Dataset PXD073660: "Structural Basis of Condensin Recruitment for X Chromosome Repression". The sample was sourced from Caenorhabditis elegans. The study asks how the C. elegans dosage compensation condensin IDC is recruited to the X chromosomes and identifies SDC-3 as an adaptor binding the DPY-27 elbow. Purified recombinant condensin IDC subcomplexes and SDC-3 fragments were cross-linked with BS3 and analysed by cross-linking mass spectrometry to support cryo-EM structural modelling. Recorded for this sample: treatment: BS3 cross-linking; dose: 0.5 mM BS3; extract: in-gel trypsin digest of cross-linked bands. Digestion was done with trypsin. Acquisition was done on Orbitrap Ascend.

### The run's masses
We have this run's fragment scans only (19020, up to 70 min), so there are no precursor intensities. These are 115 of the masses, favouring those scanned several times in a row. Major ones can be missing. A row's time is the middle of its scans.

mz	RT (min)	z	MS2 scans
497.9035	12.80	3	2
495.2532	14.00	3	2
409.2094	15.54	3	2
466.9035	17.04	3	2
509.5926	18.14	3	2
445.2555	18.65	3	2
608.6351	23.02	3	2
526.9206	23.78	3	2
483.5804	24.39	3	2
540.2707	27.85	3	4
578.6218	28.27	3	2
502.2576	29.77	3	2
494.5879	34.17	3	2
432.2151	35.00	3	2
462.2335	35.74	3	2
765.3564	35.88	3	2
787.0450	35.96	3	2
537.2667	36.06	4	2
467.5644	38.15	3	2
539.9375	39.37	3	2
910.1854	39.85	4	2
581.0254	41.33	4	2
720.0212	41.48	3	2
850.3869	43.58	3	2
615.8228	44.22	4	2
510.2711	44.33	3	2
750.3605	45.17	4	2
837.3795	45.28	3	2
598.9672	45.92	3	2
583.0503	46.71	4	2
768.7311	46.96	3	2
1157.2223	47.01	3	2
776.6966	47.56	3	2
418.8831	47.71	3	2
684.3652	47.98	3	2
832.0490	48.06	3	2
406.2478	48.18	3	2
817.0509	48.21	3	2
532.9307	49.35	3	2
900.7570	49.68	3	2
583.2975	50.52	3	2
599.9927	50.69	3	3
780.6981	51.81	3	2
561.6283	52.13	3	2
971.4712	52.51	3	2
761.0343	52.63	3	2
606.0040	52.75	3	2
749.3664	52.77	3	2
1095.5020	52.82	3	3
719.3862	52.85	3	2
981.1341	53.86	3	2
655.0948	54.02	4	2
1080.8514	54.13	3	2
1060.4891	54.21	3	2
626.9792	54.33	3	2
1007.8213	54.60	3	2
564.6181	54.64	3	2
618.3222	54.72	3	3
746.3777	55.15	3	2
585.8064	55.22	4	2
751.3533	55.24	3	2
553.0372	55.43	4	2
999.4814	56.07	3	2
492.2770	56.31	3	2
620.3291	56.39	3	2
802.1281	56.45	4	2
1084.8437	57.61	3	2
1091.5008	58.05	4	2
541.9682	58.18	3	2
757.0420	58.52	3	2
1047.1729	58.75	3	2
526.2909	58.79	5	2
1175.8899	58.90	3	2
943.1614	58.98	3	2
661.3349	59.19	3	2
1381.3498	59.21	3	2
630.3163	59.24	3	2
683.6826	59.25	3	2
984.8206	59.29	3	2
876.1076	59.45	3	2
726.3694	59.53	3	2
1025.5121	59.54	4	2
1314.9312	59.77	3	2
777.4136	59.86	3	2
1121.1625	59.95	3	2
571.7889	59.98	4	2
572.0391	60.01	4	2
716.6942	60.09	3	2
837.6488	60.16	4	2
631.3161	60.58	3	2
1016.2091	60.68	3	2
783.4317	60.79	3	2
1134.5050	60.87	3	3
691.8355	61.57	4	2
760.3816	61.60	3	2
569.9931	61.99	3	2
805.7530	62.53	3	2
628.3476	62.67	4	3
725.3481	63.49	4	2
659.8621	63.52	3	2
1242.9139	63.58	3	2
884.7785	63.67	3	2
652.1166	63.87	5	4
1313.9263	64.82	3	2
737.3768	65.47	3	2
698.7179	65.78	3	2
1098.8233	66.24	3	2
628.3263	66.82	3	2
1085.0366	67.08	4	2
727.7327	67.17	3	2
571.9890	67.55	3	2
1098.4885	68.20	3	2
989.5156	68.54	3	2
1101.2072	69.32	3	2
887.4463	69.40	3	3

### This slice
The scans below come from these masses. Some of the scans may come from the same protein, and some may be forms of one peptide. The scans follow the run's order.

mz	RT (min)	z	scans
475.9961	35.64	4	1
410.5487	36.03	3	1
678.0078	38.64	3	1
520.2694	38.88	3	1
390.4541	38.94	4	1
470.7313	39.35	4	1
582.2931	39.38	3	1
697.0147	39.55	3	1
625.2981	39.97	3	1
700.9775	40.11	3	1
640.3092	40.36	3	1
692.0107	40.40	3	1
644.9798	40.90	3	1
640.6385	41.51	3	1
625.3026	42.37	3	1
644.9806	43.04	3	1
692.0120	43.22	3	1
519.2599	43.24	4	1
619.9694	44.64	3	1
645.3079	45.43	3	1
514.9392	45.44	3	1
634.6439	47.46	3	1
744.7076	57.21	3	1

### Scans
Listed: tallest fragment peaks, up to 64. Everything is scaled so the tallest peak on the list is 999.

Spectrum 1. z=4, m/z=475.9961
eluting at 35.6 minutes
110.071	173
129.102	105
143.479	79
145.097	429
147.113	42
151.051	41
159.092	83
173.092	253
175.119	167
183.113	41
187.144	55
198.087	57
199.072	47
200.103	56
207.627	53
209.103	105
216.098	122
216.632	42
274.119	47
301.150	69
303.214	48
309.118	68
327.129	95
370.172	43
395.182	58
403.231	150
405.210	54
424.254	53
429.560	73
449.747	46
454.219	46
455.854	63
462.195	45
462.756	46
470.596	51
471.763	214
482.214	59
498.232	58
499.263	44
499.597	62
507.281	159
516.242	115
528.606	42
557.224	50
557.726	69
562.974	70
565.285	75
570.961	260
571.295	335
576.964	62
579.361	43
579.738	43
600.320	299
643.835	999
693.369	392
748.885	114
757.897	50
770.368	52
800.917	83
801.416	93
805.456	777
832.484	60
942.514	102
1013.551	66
Best match: TAQSQVSWAHPEYIKR
Estimated probability: 0.99
Peak identities: [(175.12, "y(1)"), (303.21, "y(2)"), (579.36, "y(4)"), (805.46, "y(6)"), (403.23, "y(6)++"), (942.51, "y(7)"), (471.76, "y(7)++"), (1013.55, "y(8)"), (507.28, "y(8)++"), (600.32, "y(9)++"), (643.84, "y(10)++"), (429.56, "y(10)+++"), (693.37, "y(11)++"), (800.92, "y(13)++"), (576.96, "y(14)+++"), (173.09, "b(2)"), (301.15, "b(3)"), (516.24, "b(5)"), (462.76, "y(7)-H2O++"), (748.89, "y(12)-NH3++"), (370.17, "b(4)-H2O"), (498.23, "b(5)-H2O"), (145.10, "a(2)"), (198.09, "QS-H2O internal"), (200.10, "AQ internal"), (209.10, "AH internal"), (216.10, "QS internal"), (274.12, "SW internal"), (395.18, "WAH internal"), (482.21, "SWAH internal"), (110.07, "imm. H"), (159.09, "imm. W"), (801.42, "y(13)++ isotope")]

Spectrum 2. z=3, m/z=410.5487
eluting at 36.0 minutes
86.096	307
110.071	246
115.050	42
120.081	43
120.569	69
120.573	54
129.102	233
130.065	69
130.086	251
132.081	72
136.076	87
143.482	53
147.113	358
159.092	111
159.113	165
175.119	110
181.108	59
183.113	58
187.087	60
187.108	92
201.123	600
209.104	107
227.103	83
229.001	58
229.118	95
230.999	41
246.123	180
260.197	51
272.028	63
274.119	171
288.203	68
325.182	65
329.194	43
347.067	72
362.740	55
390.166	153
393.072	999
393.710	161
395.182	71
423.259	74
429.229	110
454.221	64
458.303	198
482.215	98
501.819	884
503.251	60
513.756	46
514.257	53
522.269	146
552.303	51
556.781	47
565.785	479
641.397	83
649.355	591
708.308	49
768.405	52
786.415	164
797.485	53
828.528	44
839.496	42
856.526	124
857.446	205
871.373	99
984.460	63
Best match: VSWAHPEYIK
Estimated probability: 0.99
Peak identities: [(147.11, "y(1)"), (260.20, "y(2)"), (423.26, "y(3)"), (552.30, "y(4)"), (649.36, "y(5)"), (325.18, "y(5)++"), (786.42, "y(6)"), (393.71, "y(6)++"), (857.45, "y(7)"), (429.23, "y(7)++"), (522.27, "y(8)++"), (565.79, "y(9)++"), (187.11, "b(2)"), (129.10, "y(1)-H2O"), (130.09, "y(1)-NH3"), (768.41, "y(6)-H2O"), (513.76, "y(8)-NH3++"), (556.78, "y(9)-H2O++"), (159.11, "a(2)"), (181.11, "AH-CO internal"), (209.10, "AH internal"), (227.10, "PE internal"), (246.12, "SW-CO internal"), (274.12, "SW internal"), (390.17, "PEY internal"), (395.18, "WAH internal"), (482.22, "SWAH internal"), (503.25, "PEYI internal"), (86.10, "imm. L/I"), (110.07, "imm. H"), (136.08, "imm. Y"), (159.09, "imm. W"), (514.26, "y(8)-NH3++ isotope")]

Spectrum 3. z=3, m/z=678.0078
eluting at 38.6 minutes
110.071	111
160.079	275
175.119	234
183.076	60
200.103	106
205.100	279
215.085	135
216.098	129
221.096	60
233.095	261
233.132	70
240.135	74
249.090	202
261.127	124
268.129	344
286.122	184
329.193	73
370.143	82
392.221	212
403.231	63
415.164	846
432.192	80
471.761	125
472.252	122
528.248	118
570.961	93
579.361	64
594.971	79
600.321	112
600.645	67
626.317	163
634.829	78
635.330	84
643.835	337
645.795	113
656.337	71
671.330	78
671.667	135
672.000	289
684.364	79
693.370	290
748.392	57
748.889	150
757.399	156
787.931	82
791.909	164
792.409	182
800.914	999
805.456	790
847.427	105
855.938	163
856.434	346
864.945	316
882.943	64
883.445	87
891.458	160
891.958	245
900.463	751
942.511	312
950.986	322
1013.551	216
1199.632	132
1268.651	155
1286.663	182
Compared with scan 1, the neutral mass is about 131.05 Da heavier. Recurring here: that scan's y(6)++, y(7), y(7)++, y(8), y(9)++, y(10)++, y(11)++ and y(13)++. Moved by the same mass: scan 1's b(3) to 432.19 (b(4) here).
Best match: MTAQSQVSWAHPEYIKR
Estimated probability: 0.99
Peak identities: [(175.12, "y(1)"), (579.36, "y(4)"), (805.46, "y(6)"), (403.23, "y(6)++"), (942.51, "y(7)"), (471.76, "y(7)++"), (1013.55, "y(8)"), (1199.63, "y(9)"), (600.32, "y(9)++"), (1286.66, "y(10)"), (643.84, "y(10)++"), (693.37, "y(11)++"), (757.40, "y(12)++"), (800.91, "y(13)++"), (864.95, "y(14)++"), (900.46, "y(15)++"), (600.65, "y(15)+++"), (950.99, "y(16)++"), (233.10, "b(2)"), (432.19, "b(4)"), (1268.65, "y(10)-H2O"), (634.83, "y(10)-H2O++"), (684.36, "y(11)-H2O++"), (748.39, "y(12)-H2O++"), (748.89, "y(12)-NH3++"), (791.91, "y(13)-H2O++"), (792.41, "y(13)-NH3++"), (855.94, "y(14)-H2O++"), (856.43, "y(14)-NH3++"), (891.46, "y(15)-H2O++"), (891.96, "y(15)-NH3++"), (215.09, "b(2)-H2O"), (286.12, "b(3)-H2O"), (415.16, "b(4)-NH3"), (205.10, "a(2)"), (672.00, "p-H2O+++"), (200.10, "AQ internal"), (216.10, "QS internal"), (110.07, "imm. H"), (635.33, "y(10)-H2O++ isotope")]

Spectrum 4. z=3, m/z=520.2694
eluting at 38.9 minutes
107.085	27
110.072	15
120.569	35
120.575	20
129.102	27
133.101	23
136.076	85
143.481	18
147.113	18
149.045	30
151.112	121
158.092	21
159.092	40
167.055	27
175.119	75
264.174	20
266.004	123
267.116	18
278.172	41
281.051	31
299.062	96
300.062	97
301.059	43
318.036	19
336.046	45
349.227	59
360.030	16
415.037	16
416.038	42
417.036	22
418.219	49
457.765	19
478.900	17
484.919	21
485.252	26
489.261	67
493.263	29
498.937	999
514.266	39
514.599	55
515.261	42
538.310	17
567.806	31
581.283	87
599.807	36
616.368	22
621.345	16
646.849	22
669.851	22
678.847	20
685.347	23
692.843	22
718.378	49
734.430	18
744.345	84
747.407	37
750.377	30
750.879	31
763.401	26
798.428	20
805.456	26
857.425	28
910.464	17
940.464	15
Best match: RRLEM[Oxidation]IYYGWR
Estimated probability: 0.99
Peak identities: [(175.12, "y(1)"), (418.22, "y(3)"), (581.28, "y(4)"), (744.35, "y(5)"), (857.43, "y(6)"), (278.17, "b(4)++"), (599.81, "b(9)++"), (692.84, "b(10)++"), (158.09, "y(1)-NH3"), (940.46, "y(7)-CH4SO"), (538.31, "b(4)-NH3"), (685.35, "b(5)-NH3"), (798.43, "b(6)-NH3"), (498.94, "p-CH4SO+++"), (514.27, "p-H2O+++"), (514.60, "p-NH3+++"), (136.08, "imm. Y"), (159.09, "imm. W")]

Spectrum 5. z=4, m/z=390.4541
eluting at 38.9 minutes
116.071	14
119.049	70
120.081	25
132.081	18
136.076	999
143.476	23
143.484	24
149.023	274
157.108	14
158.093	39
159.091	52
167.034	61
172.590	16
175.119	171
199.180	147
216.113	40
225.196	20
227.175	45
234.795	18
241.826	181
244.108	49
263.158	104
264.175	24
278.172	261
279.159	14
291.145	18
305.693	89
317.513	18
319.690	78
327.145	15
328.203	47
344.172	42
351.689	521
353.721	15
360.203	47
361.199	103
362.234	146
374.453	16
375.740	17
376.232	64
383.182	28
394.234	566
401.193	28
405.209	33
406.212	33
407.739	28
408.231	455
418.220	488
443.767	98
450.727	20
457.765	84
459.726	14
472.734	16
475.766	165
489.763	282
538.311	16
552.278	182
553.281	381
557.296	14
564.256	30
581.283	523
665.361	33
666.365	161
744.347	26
Same neutral mass as scan 4, in a different charge state and at about the same time. Recurring here: that scan's b(4)++, y(1), y(3), y(4) and y(5).
Best match: RRLEM[Oxidation]IYYGWR
Estimated probability: 0.99
Peak identities: [(175.12, "y(1)"), (361.20, "y(2)"), (418.22, "y(3)"), (581.28, "y(4)"), (291.15, "y(4)++"), (744.35, "y(5)"), (157.11, "b(2)++"), (278.17, "b(4)++"), (351.69, "b(5)++"), (234.80, "b(5)+++"), (408.23, "b(6)++"), (489.76, "b(7)++"), (158.09, "y(1)-NH3"), (344.17, "y(2)-NH3"), (172.59, "y(2)-NH3++"), (401.19, "y(3)-NH3"), (564.26, "y(4)-NH3"), (538.31, "b(4)-NH3"), (374.45, "p-CH4SO++++"), (216.11, "GW-CO internal"), (244.11, "GW internal"), (136.08, "imm. Y"), (159.09, "imm. W")]

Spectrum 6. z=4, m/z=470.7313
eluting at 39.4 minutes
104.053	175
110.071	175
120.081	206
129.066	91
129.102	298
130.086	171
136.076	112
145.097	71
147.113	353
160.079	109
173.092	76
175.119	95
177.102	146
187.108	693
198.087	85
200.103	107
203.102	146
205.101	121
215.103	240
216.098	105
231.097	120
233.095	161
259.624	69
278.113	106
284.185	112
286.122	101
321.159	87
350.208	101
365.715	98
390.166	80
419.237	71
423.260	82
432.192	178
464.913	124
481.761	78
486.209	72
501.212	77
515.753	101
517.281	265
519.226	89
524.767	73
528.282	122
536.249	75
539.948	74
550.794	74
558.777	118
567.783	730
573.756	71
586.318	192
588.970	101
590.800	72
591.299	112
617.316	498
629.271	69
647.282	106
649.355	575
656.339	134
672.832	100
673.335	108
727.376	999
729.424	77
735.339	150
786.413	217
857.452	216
Relative to scan 3, the neutral mass is about 152.11 Da lighter. Shared peaks include that scan's b(2) and b(4). Shifted by that mass, divided by the ion's charge: that scan's y(10)++ to 567.78 (y(9)++ here), y(11)++ to 617.32 (y(10)++ here).
Best match: MTAQSQVSW[Trp->Kynurenin]AHPEYIK
Estimated probability: 0.90
Peak identities: [(147.11, "y(1)"), (423.26, "y(3)"), (649.36, "y(5)"), (786.41, "y(6)"), (857.45, "y(7)"), (567.78, "y(9)++"), (617.32, "y(10)++"), (233.10, "b(2)"), (432.19, "b(4)"), (519.23, "b(5)"), (647.28, "b(6)"), (129.10, "y(1)-H2O"), (130.09, "y(1)-NH3"), (515.75, "y(8)-NH3++"), (558.78, "y(9)-H2O++"), (672.83, "y(11)-NH3++"), (286.12, "b(3)-H2O"), (501.21, "b(5)-H2O"), (629.27, "b(6)-H2O"), (205.10, "a(2)"), (145.10, "TA-CO internal"), (173.09, "TA internal"), (187.11, "VS internal"), (198.09, "QS-H2O internal"), (200.10, "AQ internal"), (216.10, "QS internal"), (278.11, "SW[Trp->Kynurenin] internal"), (390.17, "PEY internal"), (486.21, "SW[Trp->Kynurenin]AH internal"), (104.05, "imm. M"), (110.07, "imm. H"), (136.08, "imm. Y"), (673.34, "y(11)-NH3++ isotope")]

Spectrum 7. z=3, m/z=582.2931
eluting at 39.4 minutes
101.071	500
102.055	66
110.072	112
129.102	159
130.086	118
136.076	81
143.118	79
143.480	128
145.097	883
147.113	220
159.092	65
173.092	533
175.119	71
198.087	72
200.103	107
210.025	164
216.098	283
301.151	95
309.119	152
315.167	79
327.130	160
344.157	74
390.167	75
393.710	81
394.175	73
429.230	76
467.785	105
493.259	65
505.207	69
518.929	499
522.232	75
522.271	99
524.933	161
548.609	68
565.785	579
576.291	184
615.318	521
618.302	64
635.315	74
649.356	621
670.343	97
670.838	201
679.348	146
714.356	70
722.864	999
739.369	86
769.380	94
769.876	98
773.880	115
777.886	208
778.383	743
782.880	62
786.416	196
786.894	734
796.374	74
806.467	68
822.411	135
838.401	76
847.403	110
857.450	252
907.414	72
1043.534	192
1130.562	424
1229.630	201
Against scan 1, the neutral mass is about 156.10 Da lighter. Shared peaks include that scan's b(2) and b(3). Shifted by that mass, divided by the ion's charge: that scan's y(2) to 147.11 (y(1) here), y(6) to 649.36 (y(5) here), y(7) to 786.42 (y(6) here), y(7)++ to 393.71 (y(6)++ here), y(8) to 857.45 (y(7) here).
Best match: TAQSQVSWAHPEYIK
Estimated probability: 0.99
Peak identities: [(147.11, "y(1)"), (649.36, "y(5)"), (786.42, "y(6)"), (393.71, "y(6)++"), (857.45, "y(7)"), (429.23, "y(7)++"), (1043.53, "y(8)"), (522.27, "y(8)++"), (1130.56, "y(9)"), (565.79, "y(9)++"), (1229.63, "y(10)"), (679.35, "y(11)++"), (722.86, "y(12)++"), (786.89, "y(13)++"), (524.93, "y(13)+++"), (822.41, "y(14)++"), (548.61, "y(14)+++"), (173.09, "b(2)"), (301.15, "b(3)"), (129.10, "y(1)-H2O"), (130.09, "y(1)-NH3"), (670.34, "y(11)-H2O++"), (670.84, "y(11)-NH3++"), (714.36, "y(12)-NH3++"), (777.89, "y(13)-H2O++"), (778.38, "y(13)-NH3++"), (145.10, "a(2)"), (576.29, "p-H2O+++"), (198.09, "QS-H2O internal"), (200.10, "AQ internal"), (216.10, "QS internal"), (315.17, "SQV internal"), (344.16, "QSQ internal"), (390.17, "PEY internal"), (101.07, "imm. Q"), (102.06, "imm. E"), (110.07, "imm. H"), (136.08, "imm. Y"), (159.09, "imm. W")]

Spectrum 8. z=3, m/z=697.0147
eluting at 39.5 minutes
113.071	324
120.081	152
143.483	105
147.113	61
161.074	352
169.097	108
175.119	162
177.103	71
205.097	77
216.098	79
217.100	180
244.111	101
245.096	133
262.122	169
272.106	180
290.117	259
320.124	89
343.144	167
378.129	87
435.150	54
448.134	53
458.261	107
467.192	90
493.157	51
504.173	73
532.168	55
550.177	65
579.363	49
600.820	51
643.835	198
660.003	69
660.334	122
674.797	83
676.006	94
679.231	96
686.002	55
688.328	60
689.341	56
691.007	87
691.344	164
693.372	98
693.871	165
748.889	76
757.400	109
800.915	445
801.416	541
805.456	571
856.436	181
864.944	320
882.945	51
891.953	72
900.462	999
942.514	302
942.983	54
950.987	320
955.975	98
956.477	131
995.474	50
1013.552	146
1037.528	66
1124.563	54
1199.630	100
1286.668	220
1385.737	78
Compared with scan 3, the neutral mass is about 57.02 Da heavier. The peaks in common include scan 3's y(10), y(10)++, y(11)++, y(12)++, y(13)++, y(14)++, y(15)++ and y(16)++. Shifted by that mass: scan 3's b(2) to 290.12.
Best match: [Carbamidomethyl]-MTAQSQVSWAHPEYIKR
Estimated probability: 0.80
Lower-ranked matches: M[Carbamidomethyl]TAQSQVSWAHPEYIKR (0.05)
Same sequence; the site is what is uncertain.
Peak identities, assuming the first: [(175.12, "y(1)"), (579.36, "y(4)"), (805.46, "y(6)"), (942.51, "y(7)"), (1013.55, "y(8)"), (1199.63, "y(9)"), (1286.67, "y(10)"), (643.84, "y(10)++"), (1385.74, "y(11)"), (693.37, "y(11)++"), (757.40, "y(12)++"), (800.92, "y(13)++"), (864.94, "y(14)++"), (900.46, "y(15)++"), (950.99, "y(16)++"), (290.12, "b(2)"), (748.89, "y(12)-NH3++"), (856.44, "y(14)-NH3++"), (891.95, "y(15)-NH3++"), (272.11, "b(2)-H2O"), (343.14, "b(3)-H2O"), (161.07, "a(1)"), (262.12, "a(2)"), (691.01, "p-H2O+++"), (691.34, "p-NH3+++"), (216.10, "QS internal"), (801.42, "y(13)++ isotope")]

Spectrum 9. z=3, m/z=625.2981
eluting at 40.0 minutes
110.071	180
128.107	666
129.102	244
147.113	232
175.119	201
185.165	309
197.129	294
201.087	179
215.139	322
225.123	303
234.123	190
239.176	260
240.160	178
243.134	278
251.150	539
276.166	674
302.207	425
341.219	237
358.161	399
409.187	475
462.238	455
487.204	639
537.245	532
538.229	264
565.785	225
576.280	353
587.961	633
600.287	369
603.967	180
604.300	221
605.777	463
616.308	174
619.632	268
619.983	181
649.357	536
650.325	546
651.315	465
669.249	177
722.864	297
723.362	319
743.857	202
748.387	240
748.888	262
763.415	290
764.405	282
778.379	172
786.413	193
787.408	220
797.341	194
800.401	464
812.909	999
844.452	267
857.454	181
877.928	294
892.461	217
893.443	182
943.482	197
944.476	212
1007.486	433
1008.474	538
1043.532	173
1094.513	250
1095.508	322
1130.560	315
Best match: M[Oxidation]T[Dehydrated]AQSQVSWAHPEYIK
Estimated probability: 0.35
Peak identities: [(147.11, "y(1)"), (649.36, "y(5)"), (786.41, "y(6)"), (857.45, "y(7)"), (1043.53, "y(8)"), (1130.56, "y(9)"), (565.79, "y(9)++"), (722.86, "y(12)++"), (129.10, "y(1)-H2O"), (778.38, "y(13)-NH3++"), (603.97, "p-CH4SO+++"), (619.63, "p-NH3+++"), (110.07, "imm. H"), (604.30, "p-CH4SO+++ isotope"), (723.36, "y(12)++ isotope")]

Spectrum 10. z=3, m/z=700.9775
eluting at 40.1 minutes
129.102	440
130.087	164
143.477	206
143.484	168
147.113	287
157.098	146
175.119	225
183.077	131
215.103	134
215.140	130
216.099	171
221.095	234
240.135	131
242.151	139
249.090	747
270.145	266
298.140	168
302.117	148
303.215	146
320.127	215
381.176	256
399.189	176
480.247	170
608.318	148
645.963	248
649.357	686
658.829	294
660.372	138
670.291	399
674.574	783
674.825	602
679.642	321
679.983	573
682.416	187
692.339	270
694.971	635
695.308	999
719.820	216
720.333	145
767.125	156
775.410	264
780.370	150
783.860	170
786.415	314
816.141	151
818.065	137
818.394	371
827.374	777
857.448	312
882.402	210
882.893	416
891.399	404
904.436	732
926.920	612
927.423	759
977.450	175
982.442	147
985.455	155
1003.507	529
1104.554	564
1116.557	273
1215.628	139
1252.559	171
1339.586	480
Best match: M[Oxidation]TAQSQVSWAHPEYIKR and an iron(III) ion in place of three protons (+52.911 Da), position not fixed by the fragments
Estimated probability: 0.90
Peak identities: [(175.12, "y(1)"), (303.22, "y(2)"), (1252.56, "y(9)"), (1339.59, "y(10)"), (670.29, "y(10)++"), (719.82, "y(11)++"), (783.86, "y(12)++"), (827.37, "y(13)++"), (891.40, "y(14)++"), (926.92, "y(15)++"), (977.45, "y(16)++"), (249.09, "b(2)"), (320.13, "b(3)"), (882.40, "y(14)-H2O++"), (882.89, "y(14)-NH3++"), (302.12, "b(3)-H2O"), (221.10, "a(2)"), (679.64, "p-CH4SO+++"), (694.97, "p-H2O+++"), (695.31, "p-NH3+++"), (927.42, "y(15)++ isotope")]

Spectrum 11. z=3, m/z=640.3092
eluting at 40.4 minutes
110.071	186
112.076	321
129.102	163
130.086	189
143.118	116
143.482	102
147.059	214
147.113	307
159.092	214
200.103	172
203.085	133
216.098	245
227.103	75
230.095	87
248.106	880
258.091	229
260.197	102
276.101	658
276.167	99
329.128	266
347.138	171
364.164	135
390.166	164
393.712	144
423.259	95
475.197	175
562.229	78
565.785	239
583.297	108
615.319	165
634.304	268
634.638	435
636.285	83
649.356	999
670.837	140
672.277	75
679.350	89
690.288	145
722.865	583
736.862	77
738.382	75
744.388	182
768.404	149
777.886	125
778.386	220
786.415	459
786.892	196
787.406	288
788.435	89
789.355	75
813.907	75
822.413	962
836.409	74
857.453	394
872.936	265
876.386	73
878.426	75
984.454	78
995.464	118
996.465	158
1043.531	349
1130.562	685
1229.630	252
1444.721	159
Against scan 6, this peptide measures about 39.01 Da heavier. Recurring here: scan 6's y(1), y(3), y(5), y(6) and y(7).
Best match: [Carbamyl]-MTAQSQVSWAHPEYIK
Estimated probability: 0.80
Peak identities: [(147.11, "y(1)"), (260.20, "y(2)"), (423.26, "y(3)"), (649.36, "y(5)"), (786.42, "y(6)"), (393.71, "y(6)++"), (857.45, "y(7)"), (1043.53, "y(8)"), (1130.56, "y(9)"), (565.79, "y(9)++"), (1229.63, "y(10)"), (615.32, "y(10)++"), (679.35, "y(11)++"), (1444.72, "y(12)"), (722.87, "y(12)++"), (786.89, "y(13)++"), (822.41, "y(14)++"), (872.94, "y(15)++"), (276.10, "b(2)"), (347.14, "b(3)"), (475.20, "b(4)"), (562.23, "b(5)"), (690.29, "b(6)"), (789.36, "b(7)"), (876.39, "b(8)"), (129.10, "y(1)-H2O"), (130.09, "y(1)-NH3"), (768.40, "y(6)-H2O"), (670.84, "y(11)-NH3++"), (777.89, "y(13)-H2O++"), (778.39, "y(13)-NH3++"), (813.91, "y(14)-NH3++"), (258.09, "b(2)-H2O"), (329.13, "b(3)-H2O"), (672.28, "b(6)-H2O"), (147.06, "a(1)"), (248.11, "a(2)"), (634.30, "p-H2O+++"), (634.64, "p-NH3+++"), (200.10, "AQ internal"), (216.10, "QS internal"), (227.10, "PE internal"), (364.16, "HPE internal"), (390.17, "PEY internal"), (110.07, "imm. H"), (159.09, "imm. W")]

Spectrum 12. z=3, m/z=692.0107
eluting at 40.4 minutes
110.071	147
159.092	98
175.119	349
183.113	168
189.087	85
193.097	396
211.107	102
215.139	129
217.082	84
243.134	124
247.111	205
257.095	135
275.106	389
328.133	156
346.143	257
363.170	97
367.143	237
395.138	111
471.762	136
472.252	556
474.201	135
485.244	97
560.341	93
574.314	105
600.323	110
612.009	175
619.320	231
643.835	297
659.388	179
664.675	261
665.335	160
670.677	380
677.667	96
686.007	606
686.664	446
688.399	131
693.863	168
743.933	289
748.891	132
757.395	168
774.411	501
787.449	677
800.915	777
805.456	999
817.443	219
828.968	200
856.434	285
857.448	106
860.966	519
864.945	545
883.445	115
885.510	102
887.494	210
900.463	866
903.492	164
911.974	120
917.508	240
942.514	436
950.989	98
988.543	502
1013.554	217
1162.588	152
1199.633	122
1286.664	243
Relative to scan 3, this peptide measures about 42.01 Da heavier. Recurring here: scan 3's y(9)++, y(10), y(10)++, y(12)++, y(13)++, y(14)++, y(15)++ and y(16)++. Shifted by that mass: that scan's b(2) to 275.11, b(4) to 474.20.
Best match: [Acetyl]-MTAQSQVSWAHPEYIKR
Estimated probability: 0.85
Peak identities: [(175.12, "y(1)"), (805.46, "y(6)"), (942.51, "y(7)"), (471.76, "y(7)++"), (1013.55, "y(8)"), (1199.63, "y(9)"), (600.32, "y(9)++"), (1286.66, "y(10)"), (643.84, "y(10)++"), (757.40, "y(12)++"), (800.92, "y(13)++"), (864.95, "y(14)++"), (900.46, "y(15)++"), (950.99, "y(16)++"), (275.11, "b(2)"), (346.14, "b(3)"), (474.20, "b(4)"), (787.45, "y(6)-H2O"), (748.89, "y(12)-NH3++"), (856.43, "y(14)-NH3++"), (257.10, "b(2)-H2O"), (328.13, "b(3)-H2O"), (247.11, "a(2)"), (686.01, "p-H2O+++"), (110.07, "imm. H"), (159.09, "imm. W")]

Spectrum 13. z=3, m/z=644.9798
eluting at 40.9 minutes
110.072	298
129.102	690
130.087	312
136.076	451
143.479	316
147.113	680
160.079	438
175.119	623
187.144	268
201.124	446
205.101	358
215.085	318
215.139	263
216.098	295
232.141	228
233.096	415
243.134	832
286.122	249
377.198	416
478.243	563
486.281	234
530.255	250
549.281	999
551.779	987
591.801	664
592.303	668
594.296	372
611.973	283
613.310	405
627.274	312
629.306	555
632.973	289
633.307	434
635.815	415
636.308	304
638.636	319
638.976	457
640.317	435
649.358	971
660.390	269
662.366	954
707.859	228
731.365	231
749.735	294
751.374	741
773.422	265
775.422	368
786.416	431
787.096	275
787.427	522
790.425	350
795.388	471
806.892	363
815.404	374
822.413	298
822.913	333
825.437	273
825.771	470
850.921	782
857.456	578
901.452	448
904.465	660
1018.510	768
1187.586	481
Best match: no peptide assigned

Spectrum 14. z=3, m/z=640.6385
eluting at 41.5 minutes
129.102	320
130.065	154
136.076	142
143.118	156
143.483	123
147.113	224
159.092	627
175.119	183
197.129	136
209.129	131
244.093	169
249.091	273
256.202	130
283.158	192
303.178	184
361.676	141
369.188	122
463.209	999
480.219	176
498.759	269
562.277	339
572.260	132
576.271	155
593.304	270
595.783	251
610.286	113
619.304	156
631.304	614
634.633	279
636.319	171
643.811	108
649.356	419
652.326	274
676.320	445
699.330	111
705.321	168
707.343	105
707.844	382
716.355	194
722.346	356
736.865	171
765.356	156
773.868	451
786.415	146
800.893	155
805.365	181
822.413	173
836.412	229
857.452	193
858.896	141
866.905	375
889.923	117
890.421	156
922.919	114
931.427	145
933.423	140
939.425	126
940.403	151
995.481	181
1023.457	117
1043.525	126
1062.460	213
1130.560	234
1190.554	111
Compared with scan 6, this peptide measures about 40.00 Da heavier. Recurring here: scan 6's y(1), y(5), y(6) and y(7).
Best match: M[Oxidation]TAQS[Formyl]QVSWAHPEYIK
Estimated probability: 0.85
Peak identities: [(147.11, "y(1)"), (649.36, "y(5)"), (786.42, "y(6)"), (857.45, "y(7)"), (1043.53, "y(8)"), (1130.56, "y(9)"), (736.87, "y(12)++"), (800.89, "y(13)++"), (836.41, "y(14)++"), (249.09, "b(2)"), (129.10, "y(1)-H2O"), (619.30, "p-CH4SO+++"), (634.63, "p-H2O+++"), (136.08, "imm. Y"), (159.09, "imm. W")]

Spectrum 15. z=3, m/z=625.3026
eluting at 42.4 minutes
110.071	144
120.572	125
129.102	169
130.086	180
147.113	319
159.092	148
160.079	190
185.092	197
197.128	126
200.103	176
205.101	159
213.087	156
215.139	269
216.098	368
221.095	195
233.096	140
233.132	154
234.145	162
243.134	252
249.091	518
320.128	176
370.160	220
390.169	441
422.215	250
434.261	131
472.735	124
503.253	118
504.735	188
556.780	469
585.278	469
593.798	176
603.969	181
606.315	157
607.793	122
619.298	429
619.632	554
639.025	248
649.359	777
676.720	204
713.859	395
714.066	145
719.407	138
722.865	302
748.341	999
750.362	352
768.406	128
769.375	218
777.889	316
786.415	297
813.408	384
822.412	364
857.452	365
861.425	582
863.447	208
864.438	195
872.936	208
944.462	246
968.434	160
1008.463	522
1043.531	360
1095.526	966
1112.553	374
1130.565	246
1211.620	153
Best match: none found

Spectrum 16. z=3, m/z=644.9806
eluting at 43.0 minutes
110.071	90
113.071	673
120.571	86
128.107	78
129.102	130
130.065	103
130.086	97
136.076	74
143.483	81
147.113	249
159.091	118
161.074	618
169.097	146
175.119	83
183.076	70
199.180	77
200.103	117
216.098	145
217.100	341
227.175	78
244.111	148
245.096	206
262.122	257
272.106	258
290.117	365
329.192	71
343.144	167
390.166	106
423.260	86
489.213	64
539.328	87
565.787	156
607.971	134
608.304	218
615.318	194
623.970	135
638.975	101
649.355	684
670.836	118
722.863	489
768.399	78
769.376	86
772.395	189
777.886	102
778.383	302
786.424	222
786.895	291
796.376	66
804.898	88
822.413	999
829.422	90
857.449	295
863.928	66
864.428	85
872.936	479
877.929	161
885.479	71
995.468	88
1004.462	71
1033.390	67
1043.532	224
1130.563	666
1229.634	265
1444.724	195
Relative to scan 6, the neutral mass is about 53.02 Da heavier. Recurring here: scan 6's y(1), y(3), y(5) and y(7).
Best match: [Carbamidomethyl]-MTAQSQVSWAHPEYIK
Estimated probability: 0.65
Lower-ranked matches: M[Carbamidomethyl]TAQSQVSWAHPEYIK (0.25)
Same sequence; the site is what is uncertain.
Peak identities, assuming the first: [(147.11, "y(1)"), (423.26, "y(3)"), (649.36, "y(5)"), (857.45, "y(7)"), (1043.53, "y(8)"), (1130.56, "y(9)"), (565.79, "y(9)++"), (1229.63, "y(10)"), (615.32, "y(10)++"), (1444.72, "y(12)"), (722.86, "y(12)++"), (786.90, "y(13)++"), (822.41, "y(14)++"), (872.94, "y(15)++"), (290.12, "b(2)"), (489.21, "b(4)"), (129.10, "y(1)-H2O"), (130.09, "y(1)-NH3"), (768.40, "y(6)-H2O"), (670.84, "y(11)-NH3++"), (777.89, "y(13)-H2O++"), (778.38, "y(13)-NH3++"), (863.93, "y(15)-H2O++"), (864.43, "y(15)-NH3++"), (272.11, "b(2)-H2O"), (343.14, "b(3)-H2O"), (161.07, "a(1)"), (262.12, "a(2)"), (638.98, "p-H2O+++"), (200.10, "AQ internal"), (216.10, "QS internal"), (390.17, "PEY internal"), (110.07, "imm. H"), (136.08, "imm. Y"), (159.09, "imm. W")]

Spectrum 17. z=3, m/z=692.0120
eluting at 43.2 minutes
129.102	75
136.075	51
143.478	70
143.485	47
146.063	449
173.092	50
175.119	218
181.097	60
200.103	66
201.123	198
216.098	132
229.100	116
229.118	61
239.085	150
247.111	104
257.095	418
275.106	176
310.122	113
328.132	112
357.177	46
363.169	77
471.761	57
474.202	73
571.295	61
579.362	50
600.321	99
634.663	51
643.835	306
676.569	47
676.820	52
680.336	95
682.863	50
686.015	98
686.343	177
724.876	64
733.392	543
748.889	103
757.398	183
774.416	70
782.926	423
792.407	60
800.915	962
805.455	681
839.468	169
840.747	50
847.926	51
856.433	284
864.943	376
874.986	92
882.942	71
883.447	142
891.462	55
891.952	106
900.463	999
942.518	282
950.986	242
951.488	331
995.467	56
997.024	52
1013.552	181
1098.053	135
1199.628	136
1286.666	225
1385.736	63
Compared with scan 3, the neutral mass is about 42.01 Da heavier. The peaks in common include scan 3's y(9)++, y(10), y(10)++, y(12)++, y(13)++, y(14)++, y(15)++ and y(16)++. Shifted by that mass: scan 3's b(2) to 275.11, b(4) to 474.20.
Best match: [Delta:H(2)C(2)]-M[Oxidation]TAQSQVSWAHPEYIKR
Estimated probability: 0.90
Peak identities: [(175.12, "y(1)"), (579.36, "y(4)"), (805.46, "y(6)"), (942.52, "y(7)"), (471.76, "y(7)++"), (1013.55, "y(8)"), (1199.63, "y(9)"), (600.32, "y(9)++"), (1286.67, "y(10)"), (643.84, "y(10)++"), (1385.74, "y(11)"), (757.40, "y(12)++"), (800.92, "y(13)++"), (864.94, "y(14)++"), (900.46, "y(15)++"), (950.99, "y(16)++"), (275.11, "b(2)"), (474.20, "b(4)"), (748.89, "y(12)-NH3++"), (792.41, "y(13)-NH3++"), (856.43, "y(14)-NH3++"), (891.46, "y(15)-H2O++"), (891.95, "y(15)-NH3++"), (257.10, "b(2)-H2O"), (328.13, "b(3)-H2O"), (146.06, "a(1)"), (247.11, "a(2)"), (173.09, "TA internal"), (200.10, "AQ internal"), (216.10, "QS internal"), (136.08, "imm. Y"), (951.49, "y(16)++ isotope")]

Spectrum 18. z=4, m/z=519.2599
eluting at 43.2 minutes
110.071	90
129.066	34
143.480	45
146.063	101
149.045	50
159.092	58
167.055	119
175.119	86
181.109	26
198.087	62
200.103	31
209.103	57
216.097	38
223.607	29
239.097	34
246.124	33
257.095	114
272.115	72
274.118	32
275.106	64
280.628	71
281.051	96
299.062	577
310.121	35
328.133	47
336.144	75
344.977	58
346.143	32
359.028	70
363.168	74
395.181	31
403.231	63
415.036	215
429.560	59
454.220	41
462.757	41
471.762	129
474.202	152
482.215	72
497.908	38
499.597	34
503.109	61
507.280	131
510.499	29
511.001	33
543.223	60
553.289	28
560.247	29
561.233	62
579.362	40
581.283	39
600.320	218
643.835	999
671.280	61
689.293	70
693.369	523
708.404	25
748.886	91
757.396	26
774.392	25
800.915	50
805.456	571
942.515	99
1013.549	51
The same neutral mass as scan 17, in a different charge state and at about the same time. Shared peaks include that scan's y(6), y(7), y(7)++, y(8), y(9)++, y(10)++, y(12)++ and y(13)++.
Best match: [Delta:H(2)C(2)]-M[Oxidation]TAQSQVSWAHPEYIKR
Estimated probability: 0.85
Peak identities: [(175.12, "y(1)"), (579.36, "y(4)"), (708.40, "y(5)"), (805.46, "y(6)"), (403.23, "y(6)++"), (942.52, "y(7)"), (471.76, "y(7)++"), (1013.55, "y(8)"), (507.28, "y(8)++"), (600.32, "y(9)++"), (643.84, "y(10)++"), (429.56, "y(10)+++"), (693.37, "y(11)++"), (757.40, "y(12)++"), (800.92, "y(13)++"), (275.11, "b(2)"), (346.14, "b(3)"), (474.20, "b(4)"), (561.23, "b(5)"), (689.29, "b(6)"), (462.76, "y(7)-H2O++"), (748.89, "y(12)-NH3++"), (257.10, "b(2)-H2O"), (328.13, "b(3)-H2O"), (543.22, "b(5)-H2O"), (671.28, "b(6)-H2O"), (146.06, "a(1)"), (181.11, "AH-CO internal"), (198.09, "QS-H2O internal"), (200.10, "AQ internal"), (209.10, "AH internal"), (216.10, "QS internal"), (246.12, "SW-CO internal"), (274.12, "SW internal"), (395.18, "WAH internal"), (482.22, "SWAH internal"), (110.07, "imm. H"), (159.09, "imm. W")]

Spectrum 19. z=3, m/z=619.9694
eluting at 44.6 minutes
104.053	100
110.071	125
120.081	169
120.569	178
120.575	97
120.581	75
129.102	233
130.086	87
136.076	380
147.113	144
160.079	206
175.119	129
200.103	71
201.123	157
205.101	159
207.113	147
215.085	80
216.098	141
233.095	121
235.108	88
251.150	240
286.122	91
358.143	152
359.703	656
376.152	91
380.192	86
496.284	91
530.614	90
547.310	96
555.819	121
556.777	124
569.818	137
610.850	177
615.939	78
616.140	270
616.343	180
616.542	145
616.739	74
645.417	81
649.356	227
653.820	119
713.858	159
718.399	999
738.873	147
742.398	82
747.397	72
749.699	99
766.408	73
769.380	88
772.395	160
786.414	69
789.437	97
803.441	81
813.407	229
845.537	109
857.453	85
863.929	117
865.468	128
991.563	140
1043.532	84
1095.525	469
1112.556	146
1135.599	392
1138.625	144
Compared with scan 6, this peptide measures about 22.01 Da lighter. The peaks in common include scan 6's b(2), y(1), y(5), y(6) and y(7). Moved by the same mass, divided by the ion's charge: that scan's y(9)++ to 556.78.
Best match: MTAQSQVS[Dehydrated]WAHPEYIK
Estimated probability: 0.90
Peak identities: [(147.11, "y(1)"), (649.36, "y(5)"), (786.41, "y(6)"), (857.45, "y(7)"), (1043.53, "y(8)"), (1112.56, "y(9)"), (556.78, "y(9)++"), (713.86, "y(12)++"), (813.41, "y(14)++"), (863.93, "y(15)++"), (233.10, "b(2)"), (129.10, "y(1)-H2O"), (130.09, "y(1)-NH3"), (769.38, "y(6)-NH3"), (1095.53, "y(9)-NH3"), (215.09, "b(2)-H2O"), (286.12, "b(3)-H2O"), (205.10, "a(2)"), (104.05, "imm. M"), (110.07, "imm. H"), (136.08, "imm. Y")]

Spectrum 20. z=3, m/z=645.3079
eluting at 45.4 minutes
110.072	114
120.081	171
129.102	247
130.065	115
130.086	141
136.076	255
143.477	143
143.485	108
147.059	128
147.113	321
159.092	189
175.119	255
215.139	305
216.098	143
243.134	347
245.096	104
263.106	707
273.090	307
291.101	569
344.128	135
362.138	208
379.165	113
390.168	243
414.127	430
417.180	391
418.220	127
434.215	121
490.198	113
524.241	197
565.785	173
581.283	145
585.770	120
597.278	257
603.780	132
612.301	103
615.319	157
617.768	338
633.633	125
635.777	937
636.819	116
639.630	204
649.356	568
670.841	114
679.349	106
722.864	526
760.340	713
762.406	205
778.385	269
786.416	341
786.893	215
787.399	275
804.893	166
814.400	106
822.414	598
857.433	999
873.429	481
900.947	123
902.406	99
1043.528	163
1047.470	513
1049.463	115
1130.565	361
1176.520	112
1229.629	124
Against scan 14, this peptide measures about 14.01 Da heavier. Shared peaks include scan 14's y(1), y(5), y(6), y(8) and y(9).
Best match: [Acetyl]-M[Oxidation]TAQSQVSWAHPEYIK
Estimated probability: 0.75
Peak identities: [(147.11, "y(1)"), (649.36, "y(5)"), (786.42, "y(6)"), (1043.53, "y(8)"), (1130.57, "y(9)"), (565.79, "y(9)++"), (1229.63, "y(10)"), (615.32, "y(10)++"), (679.35, "y(11)++"), (722.86, "y(12)++"), (786.89, "y(13)++"), (822.41, "y(14)++"), (291.10, "b(2)"), (362.14, "b(3)"), (490.20, "b(4)"), (129.10, "y(1)-H2O"), (130.09, "y(1)-NH3"), (670.84, "y(11)-NH3++"), (778.39, "y(13)-NH3++"), (273.09, "b(2)-H2O"), (344.13, "b(3)-H2O"), (263.11, "a(2)"), (639.63, "p-NH3+++"), (216.10, "QS internal"), (390.17, "PEY internal"), (110.07, "imm. H"), (136.08, "imm. Y"), (159.09, "imm. W"), (787.40, "y(13)++ isotope")]

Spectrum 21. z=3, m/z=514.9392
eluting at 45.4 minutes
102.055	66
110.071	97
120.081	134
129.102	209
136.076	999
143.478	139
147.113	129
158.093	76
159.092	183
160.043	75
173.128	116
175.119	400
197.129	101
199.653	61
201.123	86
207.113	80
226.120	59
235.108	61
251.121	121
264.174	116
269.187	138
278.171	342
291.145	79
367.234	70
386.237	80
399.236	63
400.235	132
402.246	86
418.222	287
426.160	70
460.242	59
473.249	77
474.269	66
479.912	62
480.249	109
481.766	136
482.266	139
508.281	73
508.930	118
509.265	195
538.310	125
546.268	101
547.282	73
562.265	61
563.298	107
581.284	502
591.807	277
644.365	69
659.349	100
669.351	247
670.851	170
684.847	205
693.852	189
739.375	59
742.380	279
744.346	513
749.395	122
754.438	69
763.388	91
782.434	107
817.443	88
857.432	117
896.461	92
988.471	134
Compared with scan 4, this peptide measures about 15.99 Da lighter. The peaks in common include scan 4's b(4)++, y(1), y(3), y(4), y(5) and y(6). Shifted by that mass, divided by the ion's charge: that scan's b(9)++ to 591.81, b(10)++ to 684.85.
Best match: RRLEMIYYGWR
Estimated probability: 0.99
Peak identities: [(175.12, "y(1)"), (418.22, "y(3)"), (581.28, "y(4)"), (291.15, "y(4)++"), (744.35, "y(5)"), (857.43, "y(6)"), (988.47, "y(7)"), (693.85, "y(10)++"), (278.17, "b(4)++"), (400.24, "b(6)++"), (481.77, "b(7)++"), (563.30, "b(8)++"), (591.81, "b(9)++"), (684.85, "b(10)++"), (158.09, "y(1)-NH3"), (538.31, "b(4)-NH3"), (669.35, "b(5)-NH3"), (782.43, "b(6)-NH3"), (473.25, "b(7)-NH3++"), (508.93, "p-H2O+++"), (509.27, "p-NH3+++"), (399.24, "RLE internal"), (102.06, "imm. E"), (136.08, "imm. Y"), (159.09, "imm. W"), (482.27, "b(7)++ isotope")]

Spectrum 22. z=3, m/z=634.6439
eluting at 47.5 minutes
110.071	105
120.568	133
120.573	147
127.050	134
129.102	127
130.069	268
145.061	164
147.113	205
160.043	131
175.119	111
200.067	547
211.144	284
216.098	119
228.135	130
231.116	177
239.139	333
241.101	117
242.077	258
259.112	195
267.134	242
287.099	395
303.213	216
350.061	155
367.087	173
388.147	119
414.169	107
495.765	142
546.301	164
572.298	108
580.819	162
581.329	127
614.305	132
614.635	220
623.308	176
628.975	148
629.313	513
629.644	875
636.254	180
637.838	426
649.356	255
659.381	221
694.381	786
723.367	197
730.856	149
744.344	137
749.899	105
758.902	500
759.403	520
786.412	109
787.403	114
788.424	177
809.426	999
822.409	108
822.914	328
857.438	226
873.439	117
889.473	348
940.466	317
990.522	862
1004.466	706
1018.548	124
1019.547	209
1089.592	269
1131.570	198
Best match: [Delta:H(2)C(2)]-MTAQSQVSWAHPEYIK
Estimated probability: 0.35
Peak identities: [(147.11, "y(1)"), (649.36, "y(5)"), (786.41, "y(6)"), (857.44, "y(7)"), (822.41, "y(14)++"), (259.11, "b(2)"), (129.10, "y(1)-H2O"), (241.10, "b(2)-H2O"), (130.07, "a(1)"), (231.12, "a(2)"), (628.98, "p-NH3+++"), (110.07, "imm. H")]

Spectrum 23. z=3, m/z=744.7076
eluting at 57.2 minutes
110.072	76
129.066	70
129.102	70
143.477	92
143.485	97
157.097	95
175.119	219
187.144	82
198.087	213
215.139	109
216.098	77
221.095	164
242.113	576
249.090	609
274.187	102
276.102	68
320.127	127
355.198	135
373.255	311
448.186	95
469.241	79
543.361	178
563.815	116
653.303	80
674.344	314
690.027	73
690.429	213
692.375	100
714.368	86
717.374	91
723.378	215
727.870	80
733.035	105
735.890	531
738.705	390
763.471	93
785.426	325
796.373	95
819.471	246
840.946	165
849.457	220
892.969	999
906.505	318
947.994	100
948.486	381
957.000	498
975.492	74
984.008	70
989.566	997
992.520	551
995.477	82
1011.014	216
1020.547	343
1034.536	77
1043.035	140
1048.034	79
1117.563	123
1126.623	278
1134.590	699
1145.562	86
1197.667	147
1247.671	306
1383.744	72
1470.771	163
Against scan 14, this peptide measures about 312.21 Da heavier. Shared peaks include scan 14's b(2). Moved by the same mass, divided by the ion's charge: scan 14's y(12)++ to 892.97 (y(14)++ here), y(13)++ to 957.00 (y(15)++ here), y(14)++ to 992.52 (y(16)++ here).
Best match: M[Oxidation]TAQSQVSWAHPEYIK[Formyl]RR
Estimated probability: 0.85
Peak identities: [(175.12, "y(1)"), (763.47, "y(5)"), (989.57, "y(7)"), (1126.62, "y(8)"), (563.82, "y(8)++"), (1197.67, "y(9)"), (1383.74, "y(10)"), (692.38, "y(10)++"), (1470.77, "y(11)"), (735.89, "y(11)++"), (785.43, "y(12)++"), (849.46, "y(13)++"), (892.97, "y(14)++"), (957.00, "y(15)++"), (992.52, "y(16)++"), (1043.04, "y(17)++"), (249.09, "b(2)"), (320.13, "b(3)"), (448.19, "b(4)"), (840.95, "y(13)-NH3++"), (947.99, "y(15)-H2O++"), (948.49, "y(15)-NH3++"), (984.01, "y(16)-NH3++"), (1034.54, "y(17)-NH3++"), (221.10, "a(2)"), (723.38, "p-CH4SO+++"), (738.71, "p-H2O+++"), (198.09, "QS-H2O internal"), (216.10, "QS internal"), (110.07, "imm. H")]

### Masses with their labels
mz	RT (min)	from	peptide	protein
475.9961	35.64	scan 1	TAQSQVSWAHPEYIKR	sdc-3
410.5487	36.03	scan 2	VSWAHPEYIK	sdc-3
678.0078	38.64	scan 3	MTAQSQVSWAHPEYIKR	sdc-3
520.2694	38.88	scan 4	RRLEM[Oxidation]IYYGWR	sdc-3
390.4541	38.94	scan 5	RRLEM[Oxidation]IYYGWR	sdc-3
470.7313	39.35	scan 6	MTAQSQVSW[Trp->Kynurenin]AHPEYIK	sdc-3
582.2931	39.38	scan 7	TAQSQVSWAHPEYIK	sdc-3
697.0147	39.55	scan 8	[Carbamidomethyl]-MTAQSQVSWAHPEYIKR (site uncertain)	sdc-3
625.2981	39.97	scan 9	M[Oxidation]T[Dehydrated]AQSQVSWAHPEYIK (only a guess)	sdc-3, if the peptide is right
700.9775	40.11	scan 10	M[Oxidation]TAQSQVSWAHPEYIKR, carrying an iron(III) ion in place of three protons (+52.911 Da) at an undetermined site	sdc-3
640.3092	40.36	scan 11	[Carbamyl]-MTAQSQVSWAHPEYIK (uncertain)	sdc-3, if the peptide is right
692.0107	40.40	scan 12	[Acetyl]-MTAQSQVSWAHPEYIKR	sdc-3
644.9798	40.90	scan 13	no label	-
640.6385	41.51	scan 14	M[Oxidation]TAQS[Formyl]QVSWAHPEYIK	sdc-3
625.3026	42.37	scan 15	no label	-
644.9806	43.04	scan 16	[Carbamidomethyl]-MTAQSQVSWAHPEYIK (site uncertain)	sdc-3
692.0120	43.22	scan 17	[Delta:H(2)C(2)]-M[Oxidation]TAQSQVSWAHPEYIKR	sdc-3
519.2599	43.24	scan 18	[Delta:H(2)C(2)]-M[Oxidation]TAQSQVSWAHPEYIKR	sdc-3
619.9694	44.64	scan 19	MTAQSQVS[Dehydrated]WAHPEYIK	sdc-3
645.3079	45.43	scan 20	[Acetyl]-M[Oxidation]TAQSQVSWAHPEYIK (uncertain)	sdc-3, if the peptide is right
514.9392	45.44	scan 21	RRLEMIYYGWR	sdc-3
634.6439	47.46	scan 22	[Delta:H(2)C(2)]-MTAQSQVSWAHPEYIK (only a guess)	sdc-3, if the peptide is right
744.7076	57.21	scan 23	M[Oxidation]TAQSQVSWAHPEYIK[Formyl]RR	sdc-3

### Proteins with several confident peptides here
- Scans 1, 2, 3, 4, 5, 6, 7, 8, 10, 12, 14, 16, 17, 18, 19, 21 and 23: 7 peptides of Zinc finger protein sdc-3 (sdc-3, P34706). These scans cover residues 1964-1990 of its 2150 residues. Scans 9, 11, 20 and 22 may belong here too.